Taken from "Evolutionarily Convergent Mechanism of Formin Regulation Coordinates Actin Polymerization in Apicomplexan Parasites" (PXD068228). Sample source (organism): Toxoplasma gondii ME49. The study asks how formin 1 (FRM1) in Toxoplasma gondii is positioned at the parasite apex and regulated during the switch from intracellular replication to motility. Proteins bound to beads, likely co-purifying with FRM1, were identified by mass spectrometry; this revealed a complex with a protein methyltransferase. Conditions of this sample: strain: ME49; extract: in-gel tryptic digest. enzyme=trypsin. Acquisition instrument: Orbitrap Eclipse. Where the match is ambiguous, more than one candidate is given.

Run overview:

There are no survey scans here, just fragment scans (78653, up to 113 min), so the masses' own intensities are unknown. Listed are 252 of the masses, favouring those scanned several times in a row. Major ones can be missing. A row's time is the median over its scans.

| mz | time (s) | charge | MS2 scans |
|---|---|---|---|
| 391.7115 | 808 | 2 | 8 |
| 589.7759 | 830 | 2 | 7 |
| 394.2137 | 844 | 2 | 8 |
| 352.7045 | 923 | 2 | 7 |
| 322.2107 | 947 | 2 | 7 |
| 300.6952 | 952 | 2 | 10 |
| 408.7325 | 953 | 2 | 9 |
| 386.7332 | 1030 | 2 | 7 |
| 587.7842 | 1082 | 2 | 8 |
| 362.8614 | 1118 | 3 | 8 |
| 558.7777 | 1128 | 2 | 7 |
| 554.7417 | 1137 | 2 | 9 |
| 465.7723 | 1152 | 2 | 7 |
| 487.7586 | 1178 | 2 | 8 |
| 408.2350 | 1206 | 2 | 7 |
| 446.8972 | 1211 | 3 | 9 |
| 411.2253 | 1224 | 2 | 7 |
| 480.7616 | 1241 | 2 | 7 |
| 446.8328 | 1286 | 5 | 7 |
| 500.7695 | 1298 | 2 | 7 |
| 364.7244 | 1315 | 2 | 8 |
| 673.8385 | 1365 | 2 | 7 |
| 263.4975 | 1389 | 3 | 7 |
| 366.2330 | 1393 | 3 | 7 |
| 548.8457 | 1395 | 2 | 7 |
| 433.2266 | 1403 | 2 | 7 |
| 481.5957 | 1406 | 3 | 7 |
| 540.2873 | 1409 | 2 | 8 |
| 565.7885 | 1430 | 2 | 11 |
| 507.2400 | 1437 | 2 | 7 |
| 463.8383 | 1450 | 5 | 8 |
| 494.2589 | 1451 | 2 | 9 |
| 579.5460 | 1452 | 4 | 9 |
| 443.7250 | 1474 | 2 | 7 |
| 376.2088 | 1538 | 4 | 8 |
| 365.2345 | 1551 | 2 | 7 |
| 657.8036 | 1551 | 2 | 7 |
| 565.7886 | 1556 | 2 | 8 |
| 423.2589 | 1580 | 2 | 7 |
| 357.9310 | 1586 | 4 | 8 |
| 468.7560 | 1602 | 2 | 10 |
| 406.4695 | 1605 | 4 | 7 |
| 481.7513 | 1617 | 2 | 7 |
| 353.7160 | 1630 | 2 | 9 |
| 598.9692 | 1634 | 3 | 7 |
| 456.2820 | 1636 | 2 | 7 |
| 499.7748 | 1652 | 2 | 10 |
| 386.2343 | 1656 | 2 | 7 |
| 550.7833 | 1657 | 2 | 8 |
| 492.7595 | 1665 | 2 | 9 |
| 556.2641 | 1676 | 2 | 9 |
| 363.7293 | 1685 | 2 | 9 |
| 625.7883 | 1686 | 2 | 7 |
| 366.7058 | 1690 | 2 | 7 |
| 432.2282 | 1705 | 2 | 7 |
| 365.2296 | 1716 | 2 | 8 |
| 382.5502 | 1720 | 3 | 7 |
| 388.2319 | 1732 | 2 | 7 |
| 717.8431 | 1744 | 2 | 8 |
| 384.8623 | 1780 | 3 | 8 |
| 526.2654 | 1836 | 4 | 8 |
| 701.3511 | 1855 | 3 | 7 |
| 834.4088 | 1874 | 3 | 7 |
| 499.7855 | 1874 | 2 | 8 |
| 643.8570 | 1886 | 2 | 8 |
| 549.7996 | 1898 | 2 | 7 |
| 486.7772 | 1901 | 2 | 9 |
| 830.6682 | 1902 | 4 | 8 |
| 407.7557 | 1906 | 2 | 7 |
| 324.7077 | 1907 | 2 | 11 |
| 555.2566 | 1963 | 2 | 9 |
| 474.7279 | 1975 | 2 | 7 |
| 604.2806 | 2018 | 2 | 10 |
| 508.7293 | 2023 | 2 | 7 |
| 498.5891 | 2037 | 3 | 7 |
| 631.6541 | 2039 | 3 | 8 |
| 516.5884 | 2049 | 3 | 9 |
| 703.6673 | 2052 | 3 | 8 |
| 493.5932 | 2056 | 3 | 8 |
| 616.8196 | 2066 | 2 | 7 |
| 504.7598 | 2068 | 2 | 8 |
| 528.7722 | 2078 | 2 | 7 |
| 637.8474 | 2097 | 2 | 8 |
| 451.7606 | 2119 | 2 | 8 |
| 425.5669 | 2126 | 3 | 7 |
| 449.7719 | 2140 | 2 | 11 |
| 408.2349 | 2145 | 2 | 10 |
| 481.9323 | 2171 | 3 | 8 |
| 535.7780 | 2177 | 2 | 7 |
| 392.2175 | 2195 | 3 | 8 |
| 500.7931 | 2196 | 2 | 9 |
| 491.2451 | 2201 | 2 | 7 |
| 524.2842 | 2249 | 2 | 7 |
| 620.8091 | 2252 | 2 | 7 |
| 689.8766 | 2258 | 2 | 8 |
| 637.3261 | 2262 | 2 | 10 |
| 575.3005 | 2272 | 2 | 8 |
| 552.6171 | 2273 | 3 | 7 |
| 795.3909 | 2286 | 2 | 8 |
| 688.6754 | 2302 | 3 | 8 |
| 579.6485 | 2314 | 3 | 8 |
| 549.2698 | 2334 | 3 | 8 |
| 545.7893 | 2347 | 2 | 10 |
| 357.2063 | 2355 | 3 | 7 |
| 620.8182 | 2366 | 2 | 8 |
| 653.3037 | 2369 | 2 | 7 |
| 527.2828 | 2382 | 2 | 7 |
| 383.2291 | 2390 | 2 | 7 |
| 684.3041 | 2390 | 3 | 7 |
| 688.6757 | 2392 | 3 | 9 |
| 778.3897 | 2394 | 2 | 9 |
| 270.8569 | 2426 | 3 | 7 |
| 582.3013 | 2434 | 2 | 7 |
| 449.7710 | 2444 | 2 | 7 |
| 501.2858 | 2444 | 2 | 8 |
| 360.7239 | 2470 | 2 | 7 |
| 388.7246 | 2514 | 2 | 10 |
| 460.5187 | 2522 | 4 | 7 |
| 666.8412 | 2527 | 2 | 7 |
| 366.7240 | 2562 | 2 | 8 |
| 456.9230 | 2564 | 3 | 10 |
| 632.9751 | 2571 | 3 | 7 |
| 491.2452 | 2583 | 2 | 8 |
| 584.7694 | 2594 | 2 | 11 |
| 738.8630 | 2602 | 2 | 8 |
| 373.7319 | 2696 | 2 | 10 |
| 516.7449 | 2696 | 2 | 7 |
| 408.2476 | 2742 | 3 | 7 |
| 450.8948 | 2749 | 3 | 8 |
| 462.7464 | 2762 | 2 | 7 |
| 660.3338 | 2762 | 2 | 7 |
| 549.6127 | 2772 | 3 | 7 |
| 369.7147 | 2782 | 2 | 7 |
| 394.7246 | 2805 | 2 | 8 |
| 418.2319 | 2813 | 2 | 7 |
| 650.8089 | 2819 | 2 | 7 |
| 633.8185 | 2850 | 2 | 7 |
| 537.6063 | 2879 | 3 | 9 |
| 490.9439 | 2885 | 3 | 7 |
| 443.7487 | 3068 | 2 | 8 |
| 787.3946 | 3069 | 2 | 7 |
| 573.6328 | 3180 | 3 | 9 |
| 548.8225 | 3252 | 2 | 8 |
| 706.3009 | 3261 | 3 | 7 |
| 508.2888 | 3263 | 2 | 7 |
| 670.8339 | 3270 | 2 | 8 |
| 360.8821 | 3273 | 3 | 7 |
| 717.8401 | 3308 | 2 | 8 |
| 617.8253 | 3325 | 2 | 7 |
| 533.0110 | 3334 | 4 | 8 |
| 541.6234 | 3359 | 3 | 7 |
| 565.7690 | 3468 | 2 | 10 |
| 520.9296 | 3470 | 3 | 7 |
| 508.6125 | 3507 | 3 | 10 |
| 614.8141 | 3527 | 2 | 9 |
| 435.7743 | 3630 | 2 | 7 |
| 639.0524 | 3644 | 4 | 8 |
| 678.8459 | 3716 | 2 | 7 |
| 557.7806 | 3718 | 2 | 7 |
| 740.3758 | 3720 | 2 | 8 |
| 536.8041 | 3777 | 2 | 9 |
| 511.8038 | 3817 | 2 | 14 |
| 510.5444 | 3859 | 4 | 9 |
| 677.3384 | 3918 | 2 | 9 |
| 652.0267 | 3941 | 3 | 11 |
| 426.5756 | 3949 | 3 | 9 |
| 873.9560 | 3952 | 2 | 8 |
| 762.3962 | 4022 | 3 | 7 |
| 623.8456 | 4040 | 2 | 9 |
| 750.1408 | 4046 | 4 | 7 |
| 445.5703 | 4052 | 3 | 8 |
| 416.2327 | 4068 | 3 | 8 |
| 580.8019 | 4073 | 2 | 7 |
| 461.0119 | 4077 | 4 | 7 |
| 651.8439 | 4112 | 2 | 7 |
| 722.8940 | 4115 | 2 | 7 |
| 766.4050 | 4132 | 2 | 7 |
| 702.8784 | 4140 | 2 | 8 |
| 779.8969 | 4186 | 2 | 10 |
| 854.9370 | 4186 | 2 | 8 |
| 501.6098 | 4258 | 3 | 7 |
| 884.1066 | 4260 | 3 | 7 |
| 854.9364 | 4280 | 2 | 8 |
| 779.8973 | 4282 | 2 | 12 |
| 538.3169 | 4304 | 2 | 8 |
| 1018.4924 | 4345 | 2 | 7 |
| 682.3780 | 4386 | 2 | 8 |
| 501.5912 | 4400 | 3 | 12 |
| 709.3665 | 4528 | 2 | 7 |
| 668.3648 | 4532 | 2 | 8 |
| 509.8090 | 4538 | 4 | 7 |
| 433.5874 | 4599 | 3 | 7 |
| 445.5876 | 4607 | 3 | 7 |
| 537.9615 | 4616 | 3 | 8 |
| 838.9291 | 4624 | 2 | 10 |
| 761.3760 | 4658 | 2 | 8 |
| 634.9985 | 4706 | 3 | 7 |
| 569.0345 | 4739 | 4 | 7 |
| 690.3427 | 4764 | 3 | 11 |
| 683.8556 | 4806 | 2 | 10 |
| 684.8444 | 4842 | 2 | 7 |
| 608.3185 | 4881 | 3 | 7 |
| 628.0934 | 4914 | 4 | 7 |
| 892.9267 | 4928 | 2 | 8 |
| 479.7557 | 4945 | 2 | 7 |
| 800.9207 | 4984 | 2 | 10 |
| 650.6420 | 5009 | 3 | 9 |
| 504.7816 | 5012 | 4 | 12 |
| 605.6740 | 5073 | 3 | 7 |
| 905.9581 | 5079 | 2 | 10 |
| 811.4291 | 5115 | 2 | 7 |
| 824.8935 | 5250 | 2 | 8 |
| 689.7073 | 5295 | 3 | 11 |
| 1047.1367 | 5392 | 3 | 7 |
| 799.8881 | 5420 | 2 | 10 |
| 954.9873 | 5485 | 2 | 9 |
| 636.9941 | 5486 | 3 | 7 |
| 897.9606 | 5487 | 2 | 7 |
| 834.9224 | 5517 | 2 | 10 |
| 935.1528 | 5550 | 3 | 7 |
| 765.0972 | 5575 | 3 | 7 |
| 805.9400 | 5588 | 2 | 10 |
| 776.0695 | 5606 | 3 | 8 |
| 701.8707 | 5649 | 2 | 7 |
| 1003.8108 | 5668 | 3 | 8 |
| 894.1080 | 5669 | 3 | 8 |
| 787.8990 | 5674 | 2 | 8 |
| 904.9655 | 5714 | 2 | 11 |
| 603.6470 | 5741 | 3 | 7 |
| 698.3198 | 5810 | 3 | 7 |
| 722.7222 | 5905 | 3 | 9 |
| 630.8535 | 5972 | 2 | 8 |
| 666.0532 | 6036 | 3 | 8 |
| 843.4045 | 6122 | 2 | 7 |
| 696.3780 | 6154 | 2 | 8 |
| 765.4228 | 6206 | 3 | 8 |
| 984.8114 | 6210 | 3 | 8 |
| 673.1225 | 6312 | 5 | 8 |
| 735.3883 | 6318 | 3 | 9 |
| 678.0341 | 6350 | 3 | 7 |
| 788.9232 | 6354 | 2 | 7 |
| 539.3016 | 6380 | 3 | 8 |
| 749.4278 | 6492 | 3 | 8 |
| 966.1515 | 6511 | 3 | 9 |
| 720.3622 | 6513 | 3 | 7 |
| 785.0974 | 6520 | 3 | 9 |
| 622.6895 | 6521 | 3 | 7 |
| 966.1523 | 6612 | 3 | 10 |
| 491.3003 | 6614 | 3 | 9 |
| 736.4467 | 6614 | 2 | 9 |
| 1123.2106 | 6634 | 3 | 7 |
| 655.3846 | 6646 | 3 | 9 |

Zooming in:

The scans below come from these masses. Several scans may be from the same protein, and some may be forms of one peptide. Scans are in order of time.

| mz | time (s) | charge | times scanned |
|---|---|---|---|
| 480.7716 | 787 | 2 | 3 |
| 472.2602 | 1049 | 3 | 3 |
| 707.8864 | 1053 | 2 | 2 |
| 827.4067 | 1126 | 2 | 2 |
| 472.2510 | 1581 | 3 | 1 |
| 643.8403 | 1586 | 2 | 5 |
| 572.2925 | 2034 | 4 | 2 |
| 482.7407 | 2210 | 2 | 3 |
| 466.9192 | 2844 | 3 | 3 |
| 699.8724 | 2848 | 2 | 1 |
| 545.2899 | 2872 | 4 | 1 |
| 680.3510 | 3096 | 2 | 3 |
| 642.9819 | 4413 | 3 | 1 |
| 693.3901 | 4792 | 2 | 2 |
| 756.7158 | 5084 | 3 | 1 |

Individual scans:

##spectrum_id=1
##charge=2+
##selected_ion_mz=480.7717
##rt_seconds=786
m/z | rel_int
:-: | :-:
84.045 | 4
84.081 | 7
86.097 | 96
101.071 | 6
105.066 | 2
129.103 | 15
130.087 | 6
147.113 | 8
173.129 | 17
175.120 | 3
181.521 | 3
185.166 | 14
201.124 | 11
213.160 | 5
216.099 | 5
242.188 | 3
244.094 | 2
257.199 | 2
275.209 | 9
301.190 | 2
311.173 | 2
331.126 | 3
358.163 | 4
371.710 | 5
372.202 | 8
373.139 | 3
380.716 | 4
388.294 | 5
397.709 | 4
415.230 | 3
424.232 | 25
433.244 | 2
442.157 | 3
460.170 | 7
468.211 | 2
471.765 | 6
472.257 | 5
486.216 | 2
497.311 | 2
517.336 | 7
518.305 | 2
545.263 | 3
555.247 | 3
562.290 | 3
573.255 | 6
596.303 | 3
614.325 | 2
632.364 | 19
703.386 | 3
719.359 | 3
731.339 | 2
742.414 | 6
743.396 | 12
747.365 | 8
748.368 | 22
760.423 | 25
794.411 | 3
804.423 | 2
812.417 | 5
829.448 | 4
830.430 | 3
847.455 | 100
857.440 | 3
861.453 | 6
Fragment matches: 147.113 = y1 +K | 275.209 = y2 +K | 388.294 = y3 +L | 517.336 = y4 +E | 632.364 = y5 +D | 760.423 = y6 +Q | 380.716 = y6^2+ | 847.455 = y7 +S | 424.232 = y7^2+ | 201.124 = b2 +IS | 573.255 = b5 +QDE | 129.103 = y1-H2O | 130.087 = y1-NH3 | 257.199 = y2-H2O | 742.414 = y6-H2O | 743.396 = y6-NH3 | 371.710 = y6-H2O^2+ | 372.202 = y6-NH3^2+ | 829.448 = y7-H2O | 830.430 = y7-NH3 | 415.230 = y7-H2O^2+ | 311.173 = b3-H2O | 555.247 = b5-H2O | 173.129 = a2 | 301.190 = a3 | 545.263 = a5 | 471.765 = p-H2O^2+ | 472.257 = p-NH3^2+ | 216.099 = int. SQ | 242.188 = int. LK | 244.094 = int. QD | 331.126 = int. SQD | 358.163 = int. DEL | 373.139 = int. QDE | 460.170 = int. SQDE | 84.045 = immonium E-H2O | 84.081 = immonium K-NH3 | 86.097 = immonium L/I | 101.071 = immonium Q
Candidate sequences:
1) ISQDELKK: 99%

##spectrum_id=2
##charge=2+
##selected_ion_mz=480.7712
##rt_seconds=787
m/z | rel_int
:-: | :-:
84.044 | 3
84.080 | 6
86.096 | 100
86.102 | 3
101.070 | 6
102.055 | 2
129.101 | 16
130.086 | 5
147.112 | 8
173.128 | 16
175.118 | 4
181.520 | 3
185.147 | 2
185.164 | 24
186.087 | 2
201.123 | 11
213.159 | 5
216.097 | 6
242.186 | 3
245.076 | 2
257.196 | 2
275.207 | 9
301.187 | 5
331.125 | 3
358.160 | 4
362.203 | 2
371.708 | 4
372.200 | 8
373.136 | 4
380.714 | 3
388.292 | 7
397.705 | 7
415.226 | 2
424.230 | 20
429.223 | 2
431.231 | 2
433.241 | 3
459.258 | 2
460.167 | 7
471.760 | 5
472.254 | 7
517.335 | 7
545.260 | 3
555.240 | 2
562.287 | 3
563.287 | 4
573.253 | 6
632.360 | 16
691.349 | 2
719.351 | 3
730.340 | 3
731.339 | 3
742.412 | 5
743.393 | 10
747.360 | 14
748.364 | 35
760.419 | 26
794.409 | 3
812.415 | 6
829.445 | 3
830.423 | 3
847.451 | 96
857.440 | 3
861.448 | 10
Same precursor as scan 1 and at about the same time. The peaks in common include that scan's y2, y3, y4, y5, y6, y6^2+, y7 and y7^2+.
Fragment matches: 147.112 = y1 +K | 275.207 = y2 +K | 388.292 = y3 +L | 517.335 = y4 +E | 632.360 = y5 +D | 760.419 = y6 +Q | 380.714 = y6^2+ | 847.451 = y7 +S | 424.230 = y7^2+ | 201.123 = b2 +IS | 573.253 = b5 +QDE | 129.101 = y1-H2O | 130.086 = y1-NH3 | 257.196 = y2-H2O | 742.412 = y6-H2O | 743.393 = y6-NH3 | 371.708 = y6-H2O^2+ | 372.200 = y6-NH3^2+ | 829.445 = y7-H2O | 830.423 = y7-NH3 | 415.226 = y7-H2O^2+ | 555.240 = b5-H2O | 173.128 = a2 | 301.187 = a3 | 545.260 = a5 | 472.254 = p-NH3^2+ | 216.097 = int. SQ | 242.186 = int. LK | 245.076 = int. DE | 331.125 = int. SQD | 358.160 = int. DEL | 373.136 = int. QDE | 460.167 = int. SQDE | 84.044 = immonium E-H2O | 84.080 = immonium K-NH3 | 86.096 = immonium L/I | 101.070 = immonium Q | 102.055 = immonium E
Candidate sequences:
1) ISQDELKK: 99%

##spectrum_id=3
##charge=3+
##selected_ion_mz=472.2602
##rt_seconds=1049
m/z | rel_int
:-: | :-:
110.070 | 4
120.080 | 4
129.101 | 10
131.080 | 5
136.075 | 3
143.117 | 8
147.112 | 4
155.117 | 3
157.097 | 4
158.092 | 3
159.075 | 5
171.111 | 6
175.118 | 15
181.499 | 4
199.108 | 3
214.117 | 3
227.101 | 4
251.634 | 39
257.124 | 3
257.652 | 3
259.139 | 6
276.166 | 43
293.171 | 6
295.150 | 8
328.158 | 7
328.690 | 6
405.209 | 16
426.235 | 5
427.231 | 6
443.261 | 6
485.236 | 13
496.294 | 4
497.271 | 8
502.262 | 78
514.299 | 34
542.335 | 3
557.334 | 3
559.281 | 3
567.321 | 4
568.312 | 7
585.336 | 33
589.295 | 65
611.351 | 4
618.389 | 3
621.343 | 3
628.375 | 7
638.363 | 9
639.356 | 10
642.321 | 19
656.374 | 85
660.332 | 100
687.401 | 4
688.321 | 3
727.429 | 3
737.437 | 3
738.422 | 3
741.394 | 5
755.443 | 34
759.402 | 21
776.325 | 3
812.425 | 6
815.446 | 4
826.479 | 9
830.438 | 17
Fragment matches: 175.118 = y1 +R | 276.166 = y2 +T | 405.209 = y3 +E | 502.262 = y4 +P | 251.634 = y4^2+ | 589.295 = y5 +S | 295.150 = y5^2+ | 660.332 = y6 +A | 759.402 = y7 +V | 830.438 = y8 +A | 443.261 = b4 | 514.299 = b5 +A | 257.652 = b5^2+ | 585.336 = b6 +A | 293.171 = b6^2+ | 656.374 = b7 +A | 328.690 = b7^2+ | 755.443 = b8 +V | 826.479 = b9 +A | 158.092 = y1-NH3 | 259.139 = y2-NH3 | 485.236 = y4-NH3 | 642.321 = y6-H2O | 741.394 = y7-H2O | 812.425 = y8-H2O | 426.235 = b4-NH3 | 496.294 = b5-H2O | 497.271 = b5-NH3 | 567.321 = b6-H2O | 568.312 = b6-NH3 | 638.363 = b7-H2O | 737.437 = b8-H2O | 738.422 = b8-NH3 | 628.375 = a7 | 131.080 = int. AS-CO | 143.117 = int. AV-CO | 159.075 = int. AS | 171.111 = int. AV | 199.108 = int. PE-CO | 214.117 = int. VN | 227.101 = int. PE | 257.124 = int. NAA
Candidate sequences:
1) KTVNAAAVASPETR: 99%

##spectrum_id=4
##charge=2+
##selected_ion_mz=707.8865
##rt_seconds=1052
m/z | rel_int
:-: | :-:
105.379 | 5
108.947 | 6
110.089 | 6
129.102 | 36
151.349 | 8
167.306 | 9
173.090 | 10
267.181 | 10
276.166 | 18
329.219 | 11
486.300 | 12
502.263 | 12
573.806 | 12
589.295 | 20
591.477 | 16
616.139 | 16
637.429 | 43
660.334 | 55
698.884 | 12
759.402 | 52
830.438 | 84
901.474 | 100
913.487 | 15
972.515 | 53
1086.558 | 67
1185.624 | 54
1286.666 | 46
The same neutral mass as scan 3, in a different charge state and at about the same time. Recurring here: that scan's y2, y4, y5, y6, y7 and y8.
Fragment matches: 276.166 = y2 +TR | 502.263 = y4 +PE | 589.295 = y5 +S | 660.334 = y6 +A | 759.402 = y7 +V | 830.438 = y8 +A | 901.474 = y9 +A | 972.515 = y10 +A | 1086.558 = y11 +N | 1185.624 = y12 +V | 1286.666 = y13 +T | 329.219 = b3 +KTV | 698.884 = p-H2O^2+
Candidate sequences:
1) KTVNAAAVASPETR: 99%

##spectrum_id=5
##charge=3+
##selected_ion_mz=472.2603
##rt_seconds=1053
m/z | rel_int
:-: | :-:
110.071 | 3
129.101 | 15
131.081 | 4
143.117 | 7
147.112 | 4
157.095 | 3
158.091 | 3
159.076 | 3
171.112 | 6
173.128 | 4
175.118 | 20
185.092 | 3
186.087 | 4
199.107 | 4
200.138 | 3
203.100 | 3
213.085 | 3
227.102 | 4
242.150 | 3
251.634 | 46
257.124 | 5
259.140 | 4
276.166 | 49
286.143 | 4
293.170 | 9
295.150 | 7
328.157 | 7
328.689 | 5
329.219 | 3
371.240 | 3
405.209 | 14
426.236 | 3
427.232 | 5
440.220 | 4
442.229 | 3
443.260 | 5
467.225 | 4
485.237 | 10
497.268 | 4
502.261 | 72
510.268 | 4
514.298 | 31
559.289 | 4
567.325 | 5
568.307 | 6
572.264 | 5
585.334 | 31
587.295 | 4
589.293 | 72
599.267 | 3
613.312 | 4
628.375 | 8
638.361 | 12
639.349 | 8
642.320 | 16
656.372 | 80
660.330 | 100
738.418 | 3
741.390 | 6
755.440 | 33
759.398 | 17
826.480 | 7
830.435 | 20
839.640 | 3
Same precursor as scan 3 and at about the same time. The peaks in common include scan 3's y3, y4, y4^2+, y5, y5^2+, y6, y7 and y8.
Fragment matches: 175.118 = y1 +R | 276.166 = y2 +T | 405.209 = y3 +E | 502.261 = y4 +P | 251.634 = y4^2+ | 589.293 = y5 +S | 295.150 = y5^2+ | 660.330 = y6 +A | 759.398 = y7 +V | 830.435 = y8 +A | 329.219 = b3 +KTV | 443.260 = b4 +N | 514.298 = b5 +A | 585.334 = b6 +A | 293.170 = b6^2+ | 656.372 = b7 +A | 328.689 = b7^2+ | 755.440 = b8 +V | 826.480 = b9 +A | 158.091 = y1-NH3 | 259.140 = y2-NH3 | 485.237 = y4-NH3 | 572.264 = y5-NH3 | 286.143 = y5-H2O^2+ | 642.320 = y6-H2O | 741.390 = y7-H2O | 426.236 = b4-NH3 | 497.268 = b5-NH3 | 567.325 = b6-H2O | 568.307 = b6-NH3 | 638.361 = b7-H2O | 639.349 = b7-NH3 | 738.418 = b8-NH3 | 628.375 = a7 | 131.081 = int. AS-CO | 143.117 = int. AV-CO | 157.095 = int. SP-CO | 159.076 = int. AS | 171.112 = int. AV | 185.092 = int. SP | 186.087 = int. NA | 199.107 = int. PE-CO | 227.102 = int. PE | 242.150 = int. AAV | 257.124 = int. NAA
Candidate sequences:
1) KTVNAAAVASPETR: 99%

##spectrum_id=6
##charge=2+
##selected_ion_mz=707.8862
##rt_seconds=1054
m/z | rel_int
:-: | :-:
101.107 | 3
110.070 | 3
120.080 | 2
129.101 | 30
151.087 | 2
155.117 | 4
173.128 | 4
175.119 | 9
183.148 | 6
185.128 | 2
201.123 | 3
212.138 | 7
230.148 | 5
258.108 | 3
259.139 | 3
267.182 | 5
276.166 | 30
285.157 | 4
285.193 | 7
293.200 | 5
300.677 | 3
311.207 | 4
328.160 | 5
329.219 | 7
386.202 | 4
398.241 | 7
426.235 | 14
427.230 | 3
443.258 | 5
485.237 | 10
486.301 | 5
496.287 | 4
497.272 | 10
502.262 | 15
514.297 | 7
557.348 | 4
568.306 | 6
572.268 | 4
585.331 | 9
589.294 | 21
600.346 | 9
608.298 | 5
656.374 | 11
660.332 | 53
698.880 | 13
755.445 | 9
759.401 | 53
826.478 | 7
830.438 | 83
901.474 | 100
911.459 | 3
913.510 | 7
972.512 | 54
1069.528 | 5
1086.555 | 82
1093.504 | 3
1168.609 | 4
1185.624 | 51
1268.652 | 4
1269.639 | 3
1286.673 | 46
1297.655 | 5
The same precursor as scan 4 and at about the same time. Recurring here: that scan's y6, y7, y8, y9, y10, y11, y12 and y13.
Fragment matches: 175.119 = y1 +R | 276.166 = y2 +T | 502.262 = y4 +PE | 589.294 = y5 +S | 660.332 = y6 +A | 759.401 = y7 +V | 830.438 = y8 +A | 901.474 = y9 +A | 972.512 = y10 +A | 1086.555 = y11 +N | 1185.624 = y12 +V | 1286.673 = y13 +T | 230.148 = b2 +KT | 329.219 = b3 +V | 443.258 = b4 +N | 514.297 = b5 +A | 585.331 = b6 +A | 656.374 = b7 +A | 755.445 = b8 +V | 826.478 = b9 +A | 913.510 = b10 +S | 259.139 = y2-NH3 | 485.237 = y4-NH3 | 572.268 = y5-NH3 | 1069.528 = y11-NH3 | 1268.652 = y13-H2O | 1269.639 = y13-NH3 | 212.138 = b2-H2O | 311.207 = b3-H2O | 426.235 = b4-NH3 | 496.287 = b5-H2O | 497.272 = b5-NH3 | 568.306 = b6-NH3 | 101.107 = a1 | 486.301 = a5 | 698.880 = p-H2O^2+ | 173.128 = int. TV-CO | 201.123 = int. TV | 285.157 = int. VNA | 328.160 = int. NAAA | 386.202 = int. TVNA
Candidate sequences:
1) KTVNAAAVASPETR: 99%

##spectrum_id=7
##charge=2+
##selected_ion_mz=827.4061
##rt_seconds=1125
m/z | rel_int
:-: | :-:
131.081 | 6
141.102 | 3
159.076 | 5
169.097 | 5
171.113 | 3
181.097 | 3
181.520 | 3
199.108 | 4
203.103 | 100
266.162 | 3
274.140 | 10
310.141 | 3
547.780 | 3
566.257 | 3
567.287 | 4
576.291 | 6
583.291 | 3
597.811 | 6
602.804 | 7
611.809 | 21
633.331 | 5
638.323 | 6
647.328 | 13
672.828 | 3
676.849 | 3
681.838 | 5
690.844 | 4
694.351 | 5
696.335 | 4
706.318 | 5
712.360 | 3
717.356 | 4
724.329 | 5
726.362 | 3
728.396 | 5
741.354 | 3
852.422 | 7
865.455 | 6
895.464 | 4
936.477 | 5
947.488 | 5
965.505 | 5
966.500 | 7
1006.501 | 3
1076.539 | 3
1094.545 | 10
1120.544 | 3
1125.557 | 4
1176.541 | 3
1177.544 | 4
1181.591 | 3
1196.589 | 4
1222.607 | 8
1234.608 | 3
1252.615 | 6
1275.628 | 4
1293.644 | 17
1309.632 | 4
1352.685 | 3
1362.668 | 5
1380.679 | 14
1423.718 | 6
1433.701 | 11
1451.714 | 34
Fragment matches: 203.103 = y2 +PS | 274.140 = y3 +A | 159.076 = b2 +GT | 724.329 = b7 | 852.422 = b8 +K | 965.505 = b9 +L | 1094.545 = b10 +E | 547.780 = b10^2+ | 1181.591 = b11 +S | 1252.615 = b12 +A | 1309.632 = b13 +G | 1380.679 = b14 +A | 690.844 = b14^2+ | 1451.714 = b15 +A | 726.362 = b15^2+ | 576.291 = y12-NH3^2+ | 706.318 = b7-H2O | 947.488 = b9-H2O | 1076.539 = b10-H2O | 1234.608 = b12-H2O | 1362.668 = b14-H2O | 681.838 = b14-H2O^2+ | 1433.701 = b15-H2O | 717.356 = b15-H2O^2+ | 131.081 = a2 | 696.335 = a7 | 1352.685 = a14 | 1423.718 = a15 | 141.102 = int. AP-CO | 169.097 = int. AP | 171.113 = int. TP-CO | 181.097 = int. TP-H2O | 199.108 = int. TP | 266.162 = int. HK | 566.257 = int. PTETH | 694.351 = int. PTETHK
Candidate sequences:
1) GTPTETHKLESAGAAPS: 99%

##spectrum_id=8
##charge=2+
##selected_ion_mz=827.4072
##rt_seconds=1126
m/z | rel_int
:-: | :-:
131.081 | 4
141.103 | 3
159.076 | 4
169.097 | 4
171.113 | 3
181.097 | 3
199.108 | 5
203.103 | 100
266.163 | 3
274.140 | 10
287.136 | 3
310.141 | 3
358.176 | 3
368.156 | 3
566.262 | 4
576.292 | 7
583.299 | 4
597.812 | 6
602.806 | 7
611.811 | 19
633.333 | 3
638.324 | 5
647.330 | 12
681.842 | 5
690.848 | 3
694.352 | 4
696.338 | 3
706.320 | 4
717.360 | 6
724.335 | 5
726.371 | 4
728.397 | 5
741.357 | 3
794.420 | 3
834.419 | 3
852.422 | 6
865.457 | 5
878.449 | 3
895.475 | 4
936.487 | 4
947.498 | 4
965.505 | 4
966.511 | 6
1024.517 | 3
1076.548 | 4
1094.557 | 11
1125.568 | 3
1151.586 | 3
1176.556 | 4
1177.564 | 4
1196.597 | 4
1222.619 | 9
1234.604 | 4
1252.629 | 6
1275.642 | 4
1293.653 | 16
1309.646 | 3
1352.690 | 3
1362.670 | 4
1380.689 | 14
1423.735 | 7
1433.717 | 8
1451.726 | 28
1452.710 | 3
Same precursor as scan 7 and at about the same time. Recurring here: that scan's b12, b13, b14, b14^2+, b15, b15^2+, y2 and y3.
Fragment matches: 203.103 = y2 +PS | 274.140 = y3 +A | 159.076 = b2 +GT | 724.335 = b7 | 852.422 = b8 +K | 965.505 = b9 +L | 1094.557 = b10 +E | 1252.629 = b12 +SA | 1309.646 = b13 +G | 1380.689 = b14 +A | 690.848 = b14^2+ | 1451.726 = b15 +A | 726.371 = b15^2+ | 1151.586 = y12-NH3 | 576.292 = y12-NH3^2+ | 706.320 = b7-H2O | 834.419 = b8-H2O | 947.498 = b9-H2O | 1076.548 = b10-H2O | 1234.604 = b12-H2O | 1362.670 = b14-H2O | 681.842 = b14-H2O^2+ | 1433.717 = b15-H2O | 717.360 = b15-H2O^2+ | 131.081 = a2 | 696.338 = a7 | 1352.690 = a14 | 1423.735 = a15 | 141.103 = int. AP-CO | 169.097 = int. AP | 171.113 = int. TP-CO | 181.097 = int. TP-H2O | 199.108 = int. TP | 266.163 = int. HK | 287.136 = int. SAGA | 566.262 = int. PTETH
Candidate sequences:
1) GTPTETHKLESAGAAPS: 99%

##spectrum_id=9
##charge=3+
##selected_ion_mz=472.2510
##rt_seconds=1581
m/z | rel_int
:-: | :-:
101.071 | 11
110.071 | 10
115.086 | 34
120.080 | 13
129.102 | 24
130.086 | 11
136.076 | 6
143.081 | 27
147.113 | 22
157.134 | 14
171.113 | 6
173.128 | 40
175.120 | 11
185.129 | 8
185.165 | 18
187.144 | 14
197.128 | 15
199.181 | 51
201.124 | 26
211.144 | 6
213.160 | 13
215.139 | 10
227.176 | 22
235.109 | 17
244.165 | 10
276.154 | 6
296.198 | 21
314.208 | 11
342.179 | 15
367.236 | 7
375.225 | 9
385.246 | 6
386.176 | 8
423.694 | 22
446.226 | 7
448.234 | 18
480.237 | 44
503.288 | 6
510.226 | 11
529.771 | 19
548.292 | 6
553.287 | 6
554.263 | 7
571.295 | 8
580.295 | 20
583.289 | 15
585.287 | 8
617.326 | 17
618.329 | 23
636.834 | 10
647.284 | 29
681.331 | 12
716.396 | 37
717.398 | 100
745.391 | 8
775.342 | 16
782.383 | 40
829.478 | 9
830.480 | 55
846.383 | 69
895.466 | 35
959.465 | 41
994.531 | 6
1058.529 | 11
Fragment matches: 147.113 = y1 +K | 276.154 = y2 +E | 510.226 = y4 +M(+15.99)S | 647.284 = y5 +H | 775.342 = y6 +Q | 846.383 = y7 +A | 423.694 = y7^2+ | 959.465 = y8 +I | 480.237 = y8^2+ | 1058.529 = y9 +V | 529.771 = y9^2+ | 580.295 = y10^2+ +T | 636.834 = y11^2+ +L | 143.081 = b2 +AA | 129.102 = y1-H2O | 130.086 = y1-NH3 | 446.226 = y4-CH4SO | 583.289 = y5-CH4SO | 782.383 = y7-CH4SO | 895.466 = y8-CH4SO | 448.234 = y8-CH4SO^2+ | 994.531 = y9-CH4SO | 548.292 = y10-CH4SO^2+ | 571.295 = y10-H2O^2+ | 115.086 = a2 | 296.198 = int. LTV-H2O | 314.208 = int. LTV | 385.246 = int. ALTV | 101.071 = immonium Q | 110.071 = immonium H
Candidate sequences:
1) AALTVIAQHM(+15.99)SEK: 99%
Likely also present: ILVNQVEK, charge 2, m/z 471.78; its peaks: 227.176 = b2 | 375.225 = y3 | 503.288 = y4 | 617.326 = y5 | 716.396 = y6 | 829.478 = y7

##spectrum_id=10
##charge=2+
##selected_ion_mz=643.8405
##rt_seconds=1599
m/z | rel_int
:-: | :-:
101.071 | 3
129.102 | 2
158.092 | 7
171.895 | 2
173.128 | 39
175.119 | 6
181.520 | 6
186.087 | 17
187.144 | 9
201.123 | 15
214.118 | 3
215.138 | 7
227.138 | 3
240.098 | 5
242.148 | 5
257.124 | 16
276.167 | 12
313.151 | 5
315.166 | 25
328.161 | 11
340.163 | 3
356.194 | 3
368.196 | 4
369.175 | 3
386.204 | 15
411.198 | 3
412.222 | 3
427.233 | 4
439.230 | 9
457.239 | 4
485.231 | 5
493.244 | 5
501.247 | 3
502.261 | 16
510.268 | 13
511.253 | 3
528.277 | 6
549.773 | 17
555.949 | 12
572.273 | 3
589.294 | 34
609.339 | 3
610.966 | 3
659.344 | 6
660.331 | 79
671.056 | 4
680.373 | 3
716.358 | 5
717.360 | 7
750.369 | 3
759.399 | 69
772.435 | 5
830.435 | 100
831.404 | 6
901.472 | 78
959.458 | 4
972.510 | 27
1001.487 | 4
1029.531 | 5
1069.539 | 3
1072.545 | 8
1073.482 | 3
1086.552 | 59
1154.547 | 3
Compared with scan 6, the neutral mass is about 128.09 Da lighter. Shared peaks include scan 6's y4, y5, y6, y7, y8, y9, y10 and y11. Shifted by that mass: scan 6's b3 to 201.123 (b2 here), b4 to 315.166 (b3 here), b5 to 386.204 (b4 here), b6 to 457.239 (b5 here), b7 to 528.277 (b6 here).
Fragment matches: 175.119 = y1 +R | 276.167 = y2 +T | 502.261 = y4 +PE | 589.294 = y5 +S | 660.331 = y6 +A | 759.399 = y7 +V | 830.435 = y8 +A | 901.472 = y9 +A | 972.510 = y10 +A | 1086.552 = y11 +N | 201.123 = b2 +TV | 315.166 = b3 +N | 386.204 = b4 +A | 457.239 = b5 +A | 528.277 = b6 +A | 158.092 = y1-NH3 | 485.231 = y4-NH3 | 572.273 = y5-NH3 | 368.196 = b4-H2O | 369.175 = b4-NH3 | 439.230 = b5-H2O | 510.268 = b6-H2O | 511.253 = b6-NH3 | 609.339 = b7-H2O | 680.373 = b8-H2O | 173.128 = a2 | 186.087 = int. NA | 214.118 = int. VN | 242.148 = int. AAV | 257.124 = int. NAA | 328.161 = int. NAAA | 356.194 = int. VNAA
Candidate sequences:
1) TVNAAAVASPETR: 99%

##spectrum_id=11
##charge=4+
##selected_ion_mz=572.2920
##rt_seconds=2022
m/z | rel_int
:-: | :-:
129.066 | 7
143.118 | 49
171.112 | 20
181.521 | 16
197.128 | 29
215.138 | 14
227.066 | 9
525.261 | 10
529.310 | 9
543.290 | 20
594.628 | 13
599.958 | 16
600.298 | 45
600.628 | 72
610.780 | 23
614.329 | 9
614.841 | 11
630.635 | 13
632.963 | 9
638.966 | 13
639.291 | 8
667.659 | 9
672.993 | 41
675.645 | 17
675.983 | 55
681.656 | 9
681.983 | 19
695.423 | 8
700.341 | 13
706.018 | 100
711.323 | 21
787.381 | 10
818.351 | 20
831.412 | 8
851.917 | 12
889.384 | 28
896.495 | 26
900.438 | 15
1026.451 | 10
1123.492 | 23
Fragment matches: 543.290 = y5 | 818.351 = y7 +C(+57.02)D | 889.384 = y8 +A | 1026.451 = y9 +H | 1123.492 = y10 +P | 610.780 = y11^2+ +P | 639.291 = y12^2+ +G | 711.323 = y14^2+ +GS | 672.993 = y19^3+ | 706.018 = y20^3+ +V | 171.112 = b2 +AV | 143.118 = a2 | 197.128 = int. TL-H2O | 215.138 = int. TL
Candidate sequences:
1) AVVQRPTLGSGPPHAC(+57.02)DSPSPR: 90%

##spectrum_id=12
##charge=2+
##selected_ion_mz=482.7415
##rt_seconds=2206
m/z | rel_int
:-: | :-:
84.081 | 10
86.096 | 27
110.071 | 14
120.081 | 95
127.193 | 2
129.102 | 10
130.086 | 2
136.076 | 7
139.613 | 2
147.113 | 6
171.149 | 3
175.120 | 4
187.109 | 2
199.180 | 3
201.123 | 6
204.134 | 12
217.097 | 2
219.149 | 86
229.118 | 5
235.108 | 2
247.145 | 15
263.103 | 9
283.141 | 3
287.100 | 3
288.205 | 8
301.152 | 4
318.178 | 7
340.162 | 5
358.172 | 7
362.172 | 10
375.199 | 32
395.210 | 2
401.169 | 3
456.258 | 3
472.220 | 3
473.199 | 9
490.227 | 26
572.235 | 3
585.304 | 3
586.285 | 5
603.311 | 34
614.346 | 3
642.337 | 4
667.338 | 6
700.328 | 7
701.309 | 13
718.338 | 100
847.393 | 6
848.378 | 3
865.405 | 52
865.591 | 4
Fragment matches: 147.113 = y1 +K | 204.134 = y2 +G | 318.178 = y3 +N | 375.199 = y4 +G | 490.227 = y5 +D | 603.311 = y6 +L | 718.338 = y7 +D | 865.405 = y8 +F | 247.145 = b2 +VF | 362.172 = b3 +D | 129.102 = y1-H2O | 130.086 = y1-NH3 | 187.109 = y2-NH3 | 301.152 = y3-NH3 | 358.172 = y4-NH3 | 472.220 = y5-H2O | 473.199 = y5-NH3 | 585.304 = y6-H2O | 586.285 = y6-NH3 | 700.328 = y7-H2O | 701.309 = y7-NH3 | 847.393 = y8-H2O | 848.378 = y8-NH3 | 219.149 = a2 | 201.123 = int. DL-CO | 229.118 = int. DL | 235.108 = int. FD-CO | 263.103 = int. FD | 287.100 = int. DGN | 401.169 = int. DLDG | 84.081 = immonium K-NH3 | 86.096 = immonium L/I | 120.081 = immonium F
Candidate sequences:
1) VFDLDGNGK: 99%

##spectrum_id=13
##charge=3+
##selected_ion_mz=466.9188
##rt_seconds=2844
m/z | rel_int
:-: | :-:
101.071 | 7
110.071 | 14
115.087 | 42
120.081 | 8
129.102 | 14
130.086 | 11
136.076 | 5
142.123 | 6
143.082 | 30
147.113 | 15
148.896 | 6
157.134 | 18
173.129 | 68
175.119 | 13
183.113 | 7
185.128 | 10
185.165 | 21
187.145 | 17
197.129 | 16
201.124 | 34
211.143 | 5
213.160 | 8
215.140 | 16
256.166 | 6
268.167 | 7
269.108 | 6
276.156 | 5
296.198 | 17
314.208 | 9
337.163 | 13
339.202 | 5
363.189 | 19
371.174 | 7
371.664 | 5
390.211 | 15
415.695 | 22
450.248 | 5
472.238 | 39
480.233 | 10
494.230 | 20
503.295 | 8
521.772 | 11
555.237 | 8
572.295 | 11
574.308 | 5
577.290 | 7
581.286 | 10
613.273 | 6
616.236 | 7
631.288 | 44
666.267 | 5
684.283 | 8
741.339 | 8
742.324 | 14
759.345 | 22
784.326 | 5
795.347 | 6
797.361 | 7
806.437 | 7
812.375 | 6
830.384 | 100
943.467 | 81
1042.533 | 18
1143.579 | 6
Relative to scan 9, this peptide measures about 16.00 Da lighter. The peaks in common include that scan's b2, y1 and y2. Shifted by that mass, divided by the ion's charge: scan 9's y4 to 494.230, y5 to 631.288, y6 to 759.345, y7 to 830.384, y7^2+ to 415.695.
Fragment matches: 147.113 = y1 +K | 276.156 = y2 +E | 363.189 = y3 +S | 494.230 = y4 +M | 631.288 = y5 +H | 759.345 = y6 +Q | 830.384 = y7 +A | 415.695 = y7^2+ | 943.467 = y8 +I | 472.238 = y8^2+ | 1042.533 = y9 +V | 521.772 = y9^2+ | 1143.579 = y10 +T | 572.295 = y10^2+ | 143.082 = b2 +AA | 256.166 = b3 +L | 129.102 = y1-H2O | 130.086 = y1-NH3 | 613.273 = y5-H2O | 741.339 = y6-H2O | 742.324 = y6-NH3 | 371.174 = y6-H2O^2+ | 371.664 = y6-NH3^2+ | 812.375 = y7-H2O | 339.202 = b4-H2O | 115.087 = a2 | 157.134 = int. AL-CO | 173.129 = int. TV-CO | 183.113 = int. TV-H2O | 185.128 = int. AL | 185.165 = int. VI-CO | 187.145 = int. LT-CO | 197.129 = int. LT-H2O | 201.124 = int. TV | 213.160 = int. VI | 215.140 = int. LT | 269.108 = int. HM | 296.198 = int. LTV-H2O | 314.208 = int. LTV | 337.163 = int. AQH | 450.248 = int. IAQH | 101.071 = immonium Q | 110.071 = immonium H
Candidate sequences:
1) AALTVIAQHMSEK: 99%
Likely also present: SFDHEPALLGSAR, charge 3, m/z 467.24; its peaks: 175.119 = y1 | 390.211 = y4 | 503.295 = y5 | 616.236 = b5 | 784.326 = b7

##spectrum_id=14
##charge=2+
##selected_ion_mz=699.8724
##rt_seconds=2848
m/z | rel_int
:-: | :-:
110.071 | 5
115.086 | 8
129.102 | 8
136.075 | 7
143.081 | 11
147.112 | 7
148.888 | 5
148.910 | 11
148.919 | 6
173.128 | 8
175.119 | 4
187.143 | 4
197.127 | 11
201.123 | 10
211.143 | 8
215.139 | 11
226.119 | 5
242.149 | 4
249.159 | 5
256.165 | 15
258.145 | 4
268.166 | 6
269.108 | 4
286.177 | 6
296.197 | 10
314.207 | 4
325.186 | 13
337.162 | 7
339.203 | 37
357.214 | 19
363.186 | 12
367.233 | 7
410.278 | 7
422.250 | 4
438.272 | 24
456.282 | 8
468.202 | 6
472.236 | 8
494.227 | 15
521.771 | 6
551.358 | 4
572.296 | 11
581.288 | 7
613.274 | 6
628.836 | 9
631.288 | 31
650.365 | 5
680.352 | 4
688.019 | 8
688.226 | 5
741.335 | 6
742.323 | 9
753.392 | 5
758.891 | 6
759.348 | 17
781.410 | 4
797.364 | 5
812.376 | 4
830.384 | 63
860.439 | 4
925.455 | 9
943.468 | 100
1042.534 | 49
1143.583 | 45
Same neutral mass as scan 13, at another charge and at about the same time. The peaks in common include scan 13's y6, y7, y8, y8^2+, y9, y9^2+, y10 and y10^2+.
Fragment matches: 147.112 = y1 +K | 363.186 = y3 +SE | 494.227 = y4 +M | 631.288 = y5 +H | 759.348 = y6 +Q | 830.384 = y7 +A | 943.468 = y8 +I | 472.236 = y8^2+ | 1042.534 = y9 +V | 521.771 = y9^2+ | 1143.583 = y10 +T | 572.296 = y10^2+ | 628.836 = y11^2+ +L | 143.081 = b2 +AA | 256.165 = b3 +L | 357.214 = b4 +T | 456.282 = b5 +V | 129.102 = y1-H2O | 258.145 = y2-H2O | 613.274 = y5-H2O | 741.335 = y6-H2O | 742.323 = y6-NH3 | 812.376 = y7-H2O | 925.455 = y8-H2O | 339.203 = b4-H2O | 438.272 = b5-H2O | 551.358 = b6-H2O | 115.086 = a2 | 173.128 = int. TV-CO | 187.143 = int. LT-CO | 197.127 = int. LT-H2O | 201.123 = int. TV | 215.139 = int. LT | 268.166 = int. ALT-H2O | 269.108 = int. HM | 286.177 = int. ALT | 296.197 = int. LTV-H2O | 314.207 = int. LTV | 337.162 = int. AQH | 468.202 = int. AQHM | 110.071 = immonium H
Candidate sequences:
1) AALTVIAQHMSEK: 99%

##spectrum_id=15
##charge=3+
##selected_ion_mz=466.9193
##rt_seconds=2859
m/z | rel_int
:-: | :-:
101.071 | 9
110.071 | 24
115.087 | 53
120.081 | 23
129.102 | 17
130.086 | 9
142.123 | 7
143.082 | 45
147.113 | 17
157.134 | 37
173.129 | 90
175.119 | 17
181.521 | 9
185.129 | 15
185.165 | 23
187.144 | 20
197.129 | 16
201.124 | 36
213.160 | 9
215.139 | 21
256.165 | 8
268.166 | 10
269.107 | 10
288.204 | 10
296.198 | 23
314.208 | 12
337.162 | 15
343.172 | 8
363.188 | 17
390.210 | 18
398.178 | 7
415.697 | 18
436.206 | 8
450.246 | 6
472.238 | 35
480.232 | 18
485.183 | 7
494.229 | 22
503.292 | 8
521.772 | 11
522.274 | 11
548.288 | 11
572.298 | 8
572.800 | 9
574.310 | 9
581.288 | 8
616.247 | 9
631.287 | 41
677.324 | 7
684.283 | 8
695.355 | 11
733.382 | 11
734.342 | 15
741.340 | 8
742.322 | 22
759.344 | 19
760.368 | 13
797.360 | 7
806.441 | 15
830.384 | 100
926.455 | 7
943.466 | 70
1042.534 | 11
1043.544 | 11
Same precursor as scan 13 and at about the same time. The peaks in common include scan 13's y6, y7, y7^2+, y8, y8^2+, y9, y9^2+ and y10^2+.
Fragment matches: 147.113 = y1 +K | 363.188 = y3 +SE | 494.229 = y4 +M | 631.287 = y5 +H | 759.344 = y6 +Q | 830.384 = y7 +A | 415.697 = y7^2+ | 943.466 = y8 +I | 472.238 = y8^2+ | 1042.534 = y9 +V | 521.772 = y9^2+ | 572.298 = y10^2+ +T | 143.082 = b2 +AA | 256.165 = b3 +L | 129.102 = y1-H2O | 130.086 = y1-NH3 | 741.340 = y6-H2O | 742.322 = y6-NH3 | 115.087 = a2 | 157.134 = int. AL-CO | 173.129 = int. TV-CO | 185.129 = int. AL | 185.165 = int. VI-CO | 187.144 = int. LT-CO | 197.129 = int. LT-H2O | 201.124 = int. TV | 213.160 = int. VI | 215.139 = int. LT | 269.107 = int. HM | 296.198 = int. LTV-H2O | 314.208 = int. LTV | 337.162 = int. AQH | 450.246 = int. IAQH | 485.183 = int. HMSE | 101.071 = immonium Q | 110.071 = immonium H | 522.274 = y9^2+ 13C | 572.800 = y10^2+ 13C | 1043.544 = y9 13C
Candidate sequences:
1) AALTVIAQHMSEK: 99%

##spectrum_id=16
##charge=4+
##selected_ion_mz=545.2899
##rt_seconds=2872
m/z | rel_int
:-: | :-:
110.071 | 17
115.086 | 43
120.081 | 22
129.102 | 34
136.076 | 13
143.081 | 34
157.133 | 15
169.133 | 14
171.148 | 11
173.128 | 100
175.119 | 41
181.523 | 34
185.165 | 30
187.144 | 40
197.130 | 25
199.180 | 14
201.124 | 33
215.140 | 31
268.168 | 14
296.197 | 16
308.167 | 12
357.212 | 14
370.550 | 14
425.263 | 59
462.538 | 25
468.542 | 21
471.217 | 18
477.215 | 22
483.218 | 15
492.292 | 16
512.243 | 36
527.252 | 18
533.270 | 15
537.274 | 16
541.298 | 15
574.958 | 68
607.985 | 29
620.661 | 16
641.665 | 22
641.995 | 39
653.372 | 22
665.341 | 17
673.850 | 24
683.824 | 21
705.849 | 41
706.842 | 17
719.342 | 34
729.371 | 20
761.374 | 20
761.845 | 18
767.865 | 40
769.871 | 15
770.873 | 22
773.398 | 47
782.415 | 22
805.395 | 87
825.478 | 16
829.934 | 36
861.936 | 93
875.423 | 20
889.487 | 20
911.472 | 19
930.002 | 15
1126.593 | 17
Against scan 9, the neutral mass is about 763.40 Da heavier. The peaks in common include scan 9's b2. Moved by the same mass, divided by the ion's charge: that scan's y7^2+ to 805.395 (y13^2+ here), y8^2+ to 861.936 (y14^2+ here), y9^2+ to 911.472 (y15^2+ here).
Fragment matches: 175.119 = y1 +R | 425.263 = y3 +HL | 653.372 = y5 +ID | 782.415 = y6 +E | 1126.593 = y9 +SEK | 705.849 = y11^2+ +HM(+15.99) | 769.871 = y12^2+ +Q | 805.395 = y13^2+ +A | 861.936 = y14^2+ +I | 574.958 = y14^3+ | 911.472 = y15^2+ +V | 607.985 = y15^3+ | 641.665 = y16^3+ +T | 143.081 = b2 +AA | 357.212 = b4 +LT | 673.850 = y11-CH4SO^2+ | 761.374 = y12-NH3^2+ | 773.398 = y13-CH4SO^2+ | 829.934 = y14-CH4SO^2+ | 115.086 = a2 | 110.071 = immonium H | 641.995 = y16^3+ 13C
Candidate sequences:
1) AALTVIAQHM(+15.99)SEKEIDHLR: 99%

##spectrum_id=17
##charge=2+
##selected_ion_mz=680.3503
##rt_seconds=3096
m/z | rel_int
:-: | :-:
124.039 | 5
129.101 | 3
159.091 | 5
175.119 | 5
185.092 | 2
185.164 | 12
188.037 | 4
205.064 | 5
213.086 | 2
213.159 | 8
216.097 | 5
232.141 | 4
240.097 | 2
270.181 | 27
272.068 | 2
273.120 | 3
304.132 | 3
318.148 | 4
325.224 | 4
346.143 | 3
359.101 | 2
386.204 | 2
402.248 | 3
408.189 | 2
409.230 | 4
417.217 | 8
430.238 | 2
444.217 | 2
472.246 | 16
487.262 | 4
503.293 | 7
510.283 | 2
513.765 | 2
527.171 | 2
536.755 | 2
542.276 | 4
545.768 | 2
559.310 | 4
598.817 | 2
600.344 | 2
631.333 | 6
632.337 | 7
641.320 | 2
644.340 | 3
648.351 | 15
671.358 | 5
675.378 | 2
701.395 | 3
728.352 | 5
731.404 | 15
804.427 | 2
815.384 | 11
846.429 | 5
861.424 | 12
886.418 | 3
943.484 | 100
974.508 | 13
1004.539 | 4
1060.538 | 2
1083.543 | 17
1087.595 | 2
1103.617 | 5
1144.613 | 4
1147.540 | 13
Fragment matches: 175.119 = y1 +R | 232.141 = y2 +G | 402.248 = y4 +AV | 503.293 = y5 +T | 632.337 = y6 +E | 731.404 = y7 +V | 846.429 = y8 +D | 943.484 = y9 +P | 472.246 = y9^2+ | 545.768 = y10^2+ +M(+15.99) | 1147.540 = y11 +G | 213.159 = b2 +VL | 270.181 = b3 +G | 417.217 = b4 +M(+15.99) | 513.765 = y10-CH4SO^2+ | 536.755 = y10-H2O^2+ | 1083.543 = y11-CH4SO | 185.164 = a2 | 648.351 = p-CH4SO^2+ | 185.092 = int. PD-CO | 205.064 = int. GM(+15.99) | 213.086 = int. PD | 318.148 = int. LGM(+15.99)
Candidate sequences:
1) VLGM(+15.99)PDVETAVGR: 99%

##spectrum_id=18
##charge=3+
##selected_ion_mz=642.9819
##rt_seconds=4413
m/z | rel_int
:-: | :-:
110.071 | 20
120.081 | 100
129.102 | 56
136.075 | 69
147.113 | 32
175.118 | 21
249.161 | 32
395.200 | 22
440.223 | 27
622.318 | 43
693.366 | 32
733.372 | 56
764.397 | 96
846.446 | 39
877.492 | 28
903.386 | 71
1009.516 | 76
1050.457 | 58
Fragment matches: 147.113 = y1 +K | 622.318 = y5 | 693.366 = y6 +A | 764.397 = y7 +A | 877.492 = y8 +I | 395.200 = b4 | 903.386 = b8 | 1050.457 = b9 +F | 129.102 = y1-H2O | 110.071 = immonium H | 120.081 = immonium F | 136.075 = immonium Y
Candidate sequences:
1) SGHIDYTEFIAATMDKK: 90%

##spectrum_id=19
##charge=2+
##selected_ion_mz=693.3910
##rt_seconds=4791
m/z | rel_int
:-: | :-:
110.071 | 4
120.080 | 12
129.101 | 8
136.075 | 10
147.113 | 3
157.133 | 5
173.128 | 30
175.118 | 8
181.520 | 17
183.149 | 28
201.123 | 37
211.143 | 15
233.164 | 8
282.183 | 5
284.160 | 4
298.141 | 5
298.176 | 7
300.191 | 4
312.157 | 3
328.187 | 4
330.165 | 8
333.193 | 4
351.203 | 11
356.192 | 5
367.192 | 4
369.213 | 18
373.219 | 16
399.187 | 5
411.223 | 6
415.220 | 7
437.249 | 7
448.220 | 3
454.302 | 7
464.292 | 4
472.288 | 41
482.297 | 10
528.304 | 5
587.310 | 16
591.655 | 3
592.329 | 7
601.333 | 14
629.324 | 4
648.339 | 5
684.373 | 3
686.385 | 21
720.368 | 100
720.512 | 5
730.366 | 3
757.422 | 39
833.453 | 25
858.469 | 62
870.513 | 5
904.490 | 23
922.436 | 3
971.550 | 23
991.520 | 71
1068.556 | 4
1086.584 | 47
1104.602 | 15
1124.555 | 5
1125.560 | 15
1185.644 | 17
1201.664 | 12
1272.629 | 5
Fragment matches: 175.118 = y1 +R | 437.249 = y3 +YV | 720.368 = y6 +PAD | 833.453 = y7 +L | 904.490 = y8 +A | 991.520 = y9 +S | 1104.602 = y10 +L | 1201.664 = y11 +P | 601.333 = y11^2+ | 282.183 = b3 +LAP | 482.297 = b5 +LS | 592.329 = y11-H2O^2+ | 464.292 = b5-H2O | 157.133 = a2 | 454.302 = a5 | 298.176 = int. PLS | 369.213 = int. APLS | 136.075 = immonium Y
Candidate sequences:
1) LAPLSALPADYVR: 99%

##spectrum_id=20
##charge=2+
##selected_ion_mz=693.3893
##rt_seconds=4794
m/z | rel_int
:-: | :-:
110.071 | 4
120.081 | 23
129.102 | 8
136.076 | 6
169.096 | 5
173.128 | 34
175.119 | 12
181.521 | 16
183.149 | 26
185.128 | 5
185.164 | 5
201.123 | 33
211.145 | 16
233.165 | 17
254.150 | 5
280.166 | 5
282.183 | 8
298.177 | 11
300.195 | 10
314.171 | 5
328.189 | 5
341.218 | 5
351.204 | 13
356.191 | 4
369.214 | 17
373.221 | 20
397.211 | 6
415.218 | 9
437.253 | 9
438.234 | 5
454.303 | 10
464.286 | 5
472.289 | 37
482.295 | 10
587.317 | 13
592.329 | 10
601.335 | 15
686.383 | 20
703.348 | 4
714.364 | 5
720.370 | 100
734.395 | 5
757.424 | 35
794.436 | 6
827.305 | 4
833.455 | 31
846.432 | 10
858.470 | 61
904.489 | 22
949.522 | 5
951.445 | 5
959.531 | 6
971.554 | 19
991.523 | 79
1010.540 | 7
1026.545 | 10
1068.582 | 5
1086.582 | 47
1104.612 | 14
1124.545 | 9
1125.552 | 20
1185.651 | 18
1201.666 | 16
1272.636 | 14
The same precursor as scan 19 and at about the same time. Recurring here: scan 19's y3, y6, y7, y8, y9, y10, y11 and y11^2+.
Fragment matches: 175.119 = y1 +R | 437.253 = y3 +YV | 720.370 = y6 +PAD | 833.455 = y7 +L | 904.489 = y8 +A | 991.523 = y9 +S | 1104.612 = y10 +L | 1201.666 = y11 +P | 601.335 = y11^2+ | 185.128 = b2 +LA | 282.183 = b3 +P | 482.295 = b5 +LS | 949.522 = b10 | 703.348 = y6-NH3 | 1086.582 = y10-H2O | 592.329 = y11-H2O^2+ | 464.286 = b5-H2O | 454.303 = a5 | 280.166 = int. PLS-H2O | 298.177 = int. PLS | 369.214 = int. APLS | 397.211 = int. LPAD | 136.076 = immonium Y
Candidate sequences:
1) LAPLSALPADYVR: 90%

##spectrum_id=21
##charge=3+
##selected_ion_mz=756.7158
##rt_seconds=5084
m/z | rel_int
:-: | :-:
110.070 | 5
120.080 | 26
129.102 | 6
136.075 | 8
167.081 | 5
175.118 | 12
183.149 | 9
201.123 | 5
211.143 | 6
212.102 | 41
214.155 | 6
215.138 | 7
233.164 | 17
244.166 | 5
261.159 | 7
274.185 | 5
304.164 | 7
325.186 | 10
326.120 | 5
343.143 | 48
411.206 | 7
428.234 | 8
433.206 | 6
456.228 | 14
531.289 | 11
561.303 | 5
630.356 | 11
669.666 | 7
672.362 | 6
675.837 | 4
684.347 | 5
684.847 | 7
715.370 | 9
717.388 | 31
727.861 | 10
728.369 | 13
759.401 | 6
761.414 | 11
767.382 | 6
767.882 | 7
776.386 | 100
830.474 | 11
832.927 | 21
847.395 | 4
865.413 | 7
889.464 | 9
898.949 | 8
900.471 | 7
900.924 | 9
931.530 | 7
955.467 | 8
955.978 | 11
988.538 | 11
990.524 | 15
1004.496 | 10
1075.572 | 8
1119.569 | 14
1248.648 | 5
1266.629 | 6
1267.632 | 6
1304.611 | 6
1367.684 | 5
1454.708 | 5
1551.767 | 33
Fragment matches: 175.118 = y1 +R | 274.185 = y2 +V | 531.289 = y4 +QE | 630.356 = y5 +V | 717.388 = y6 +S | 830.474 = y7 +L | 931.530 = y8 +T | 988.538 = y9 +G | 1075.572 = y10 +S | 865.413 = b7 | 847.395 = b7-H2O | 214.155 = a2 | 120.080 = immonium F
Candidate sequences:
1) QIFM(+15.99)TLDVDNSGTLSVQEVR: 90%

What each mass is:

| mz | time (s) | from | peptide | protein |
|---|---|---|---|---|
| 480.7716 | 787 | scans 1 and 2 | ISQDELKK | CDPK2A |
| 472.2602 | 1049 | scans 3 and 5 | KTVNAAAVASPETR | CDPK2A |
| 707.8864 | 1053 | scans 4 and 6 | KTVNAAAVASPETR | CDPK2A |
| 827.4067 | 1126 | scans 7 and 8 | GTPTETHKLESAGAAPS | CDPK2A |
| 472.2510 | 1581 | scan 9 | AALTVIAQHM(+15.99)SEK | CDPK2A |
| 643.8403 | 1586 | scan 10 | TVNAAAVASPETR | CDPK2A |
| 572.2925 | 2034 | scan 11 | AVVQRPTLGSGPPHAC(+57.02)DSPSPR | CDPK2A |
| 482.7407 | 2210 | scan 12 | VFDLDGNGK | CDPK2A |
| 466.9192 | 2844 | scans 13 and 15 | AALTVIAQHMSEK | CDPK2A |
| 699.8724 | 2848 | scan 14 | AALTVIAQHMSEK | CDPK2A |
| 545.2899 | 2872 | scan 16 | AALTVIAQHM(+15.99)SEKEIDHLR | CDPK2A |
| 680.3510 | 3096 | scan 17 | VLGM(+15.99)PDVETAVGR | CDPK2A |
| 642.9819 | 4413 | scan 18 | SGHIDYTEFIAATMDKK | CDPK2A |
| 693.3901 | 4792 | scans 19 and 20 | LAPLSALPADYVR | Polynucleotide 5'-hydroxyl-kinase (A0A125YM10) |
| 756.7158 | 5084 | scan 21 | QIFM(+15.99)TLDVDNSGTLSVQEVR | CDPK2A |

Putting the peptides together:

- Scans 1, 2, 3, 4, 5, 6, 7, 8, 9, 10, 11, 12, 13, 14, 15, 16, 17, 18 and 21: 11 peptides of Calcium-dependent protein kinase 1 (CDPK2A, S8F5F3). These scans cover residues 562-600, 627-643, 657-686, 729-742, 744-765 and 770-786 of its 786 residues.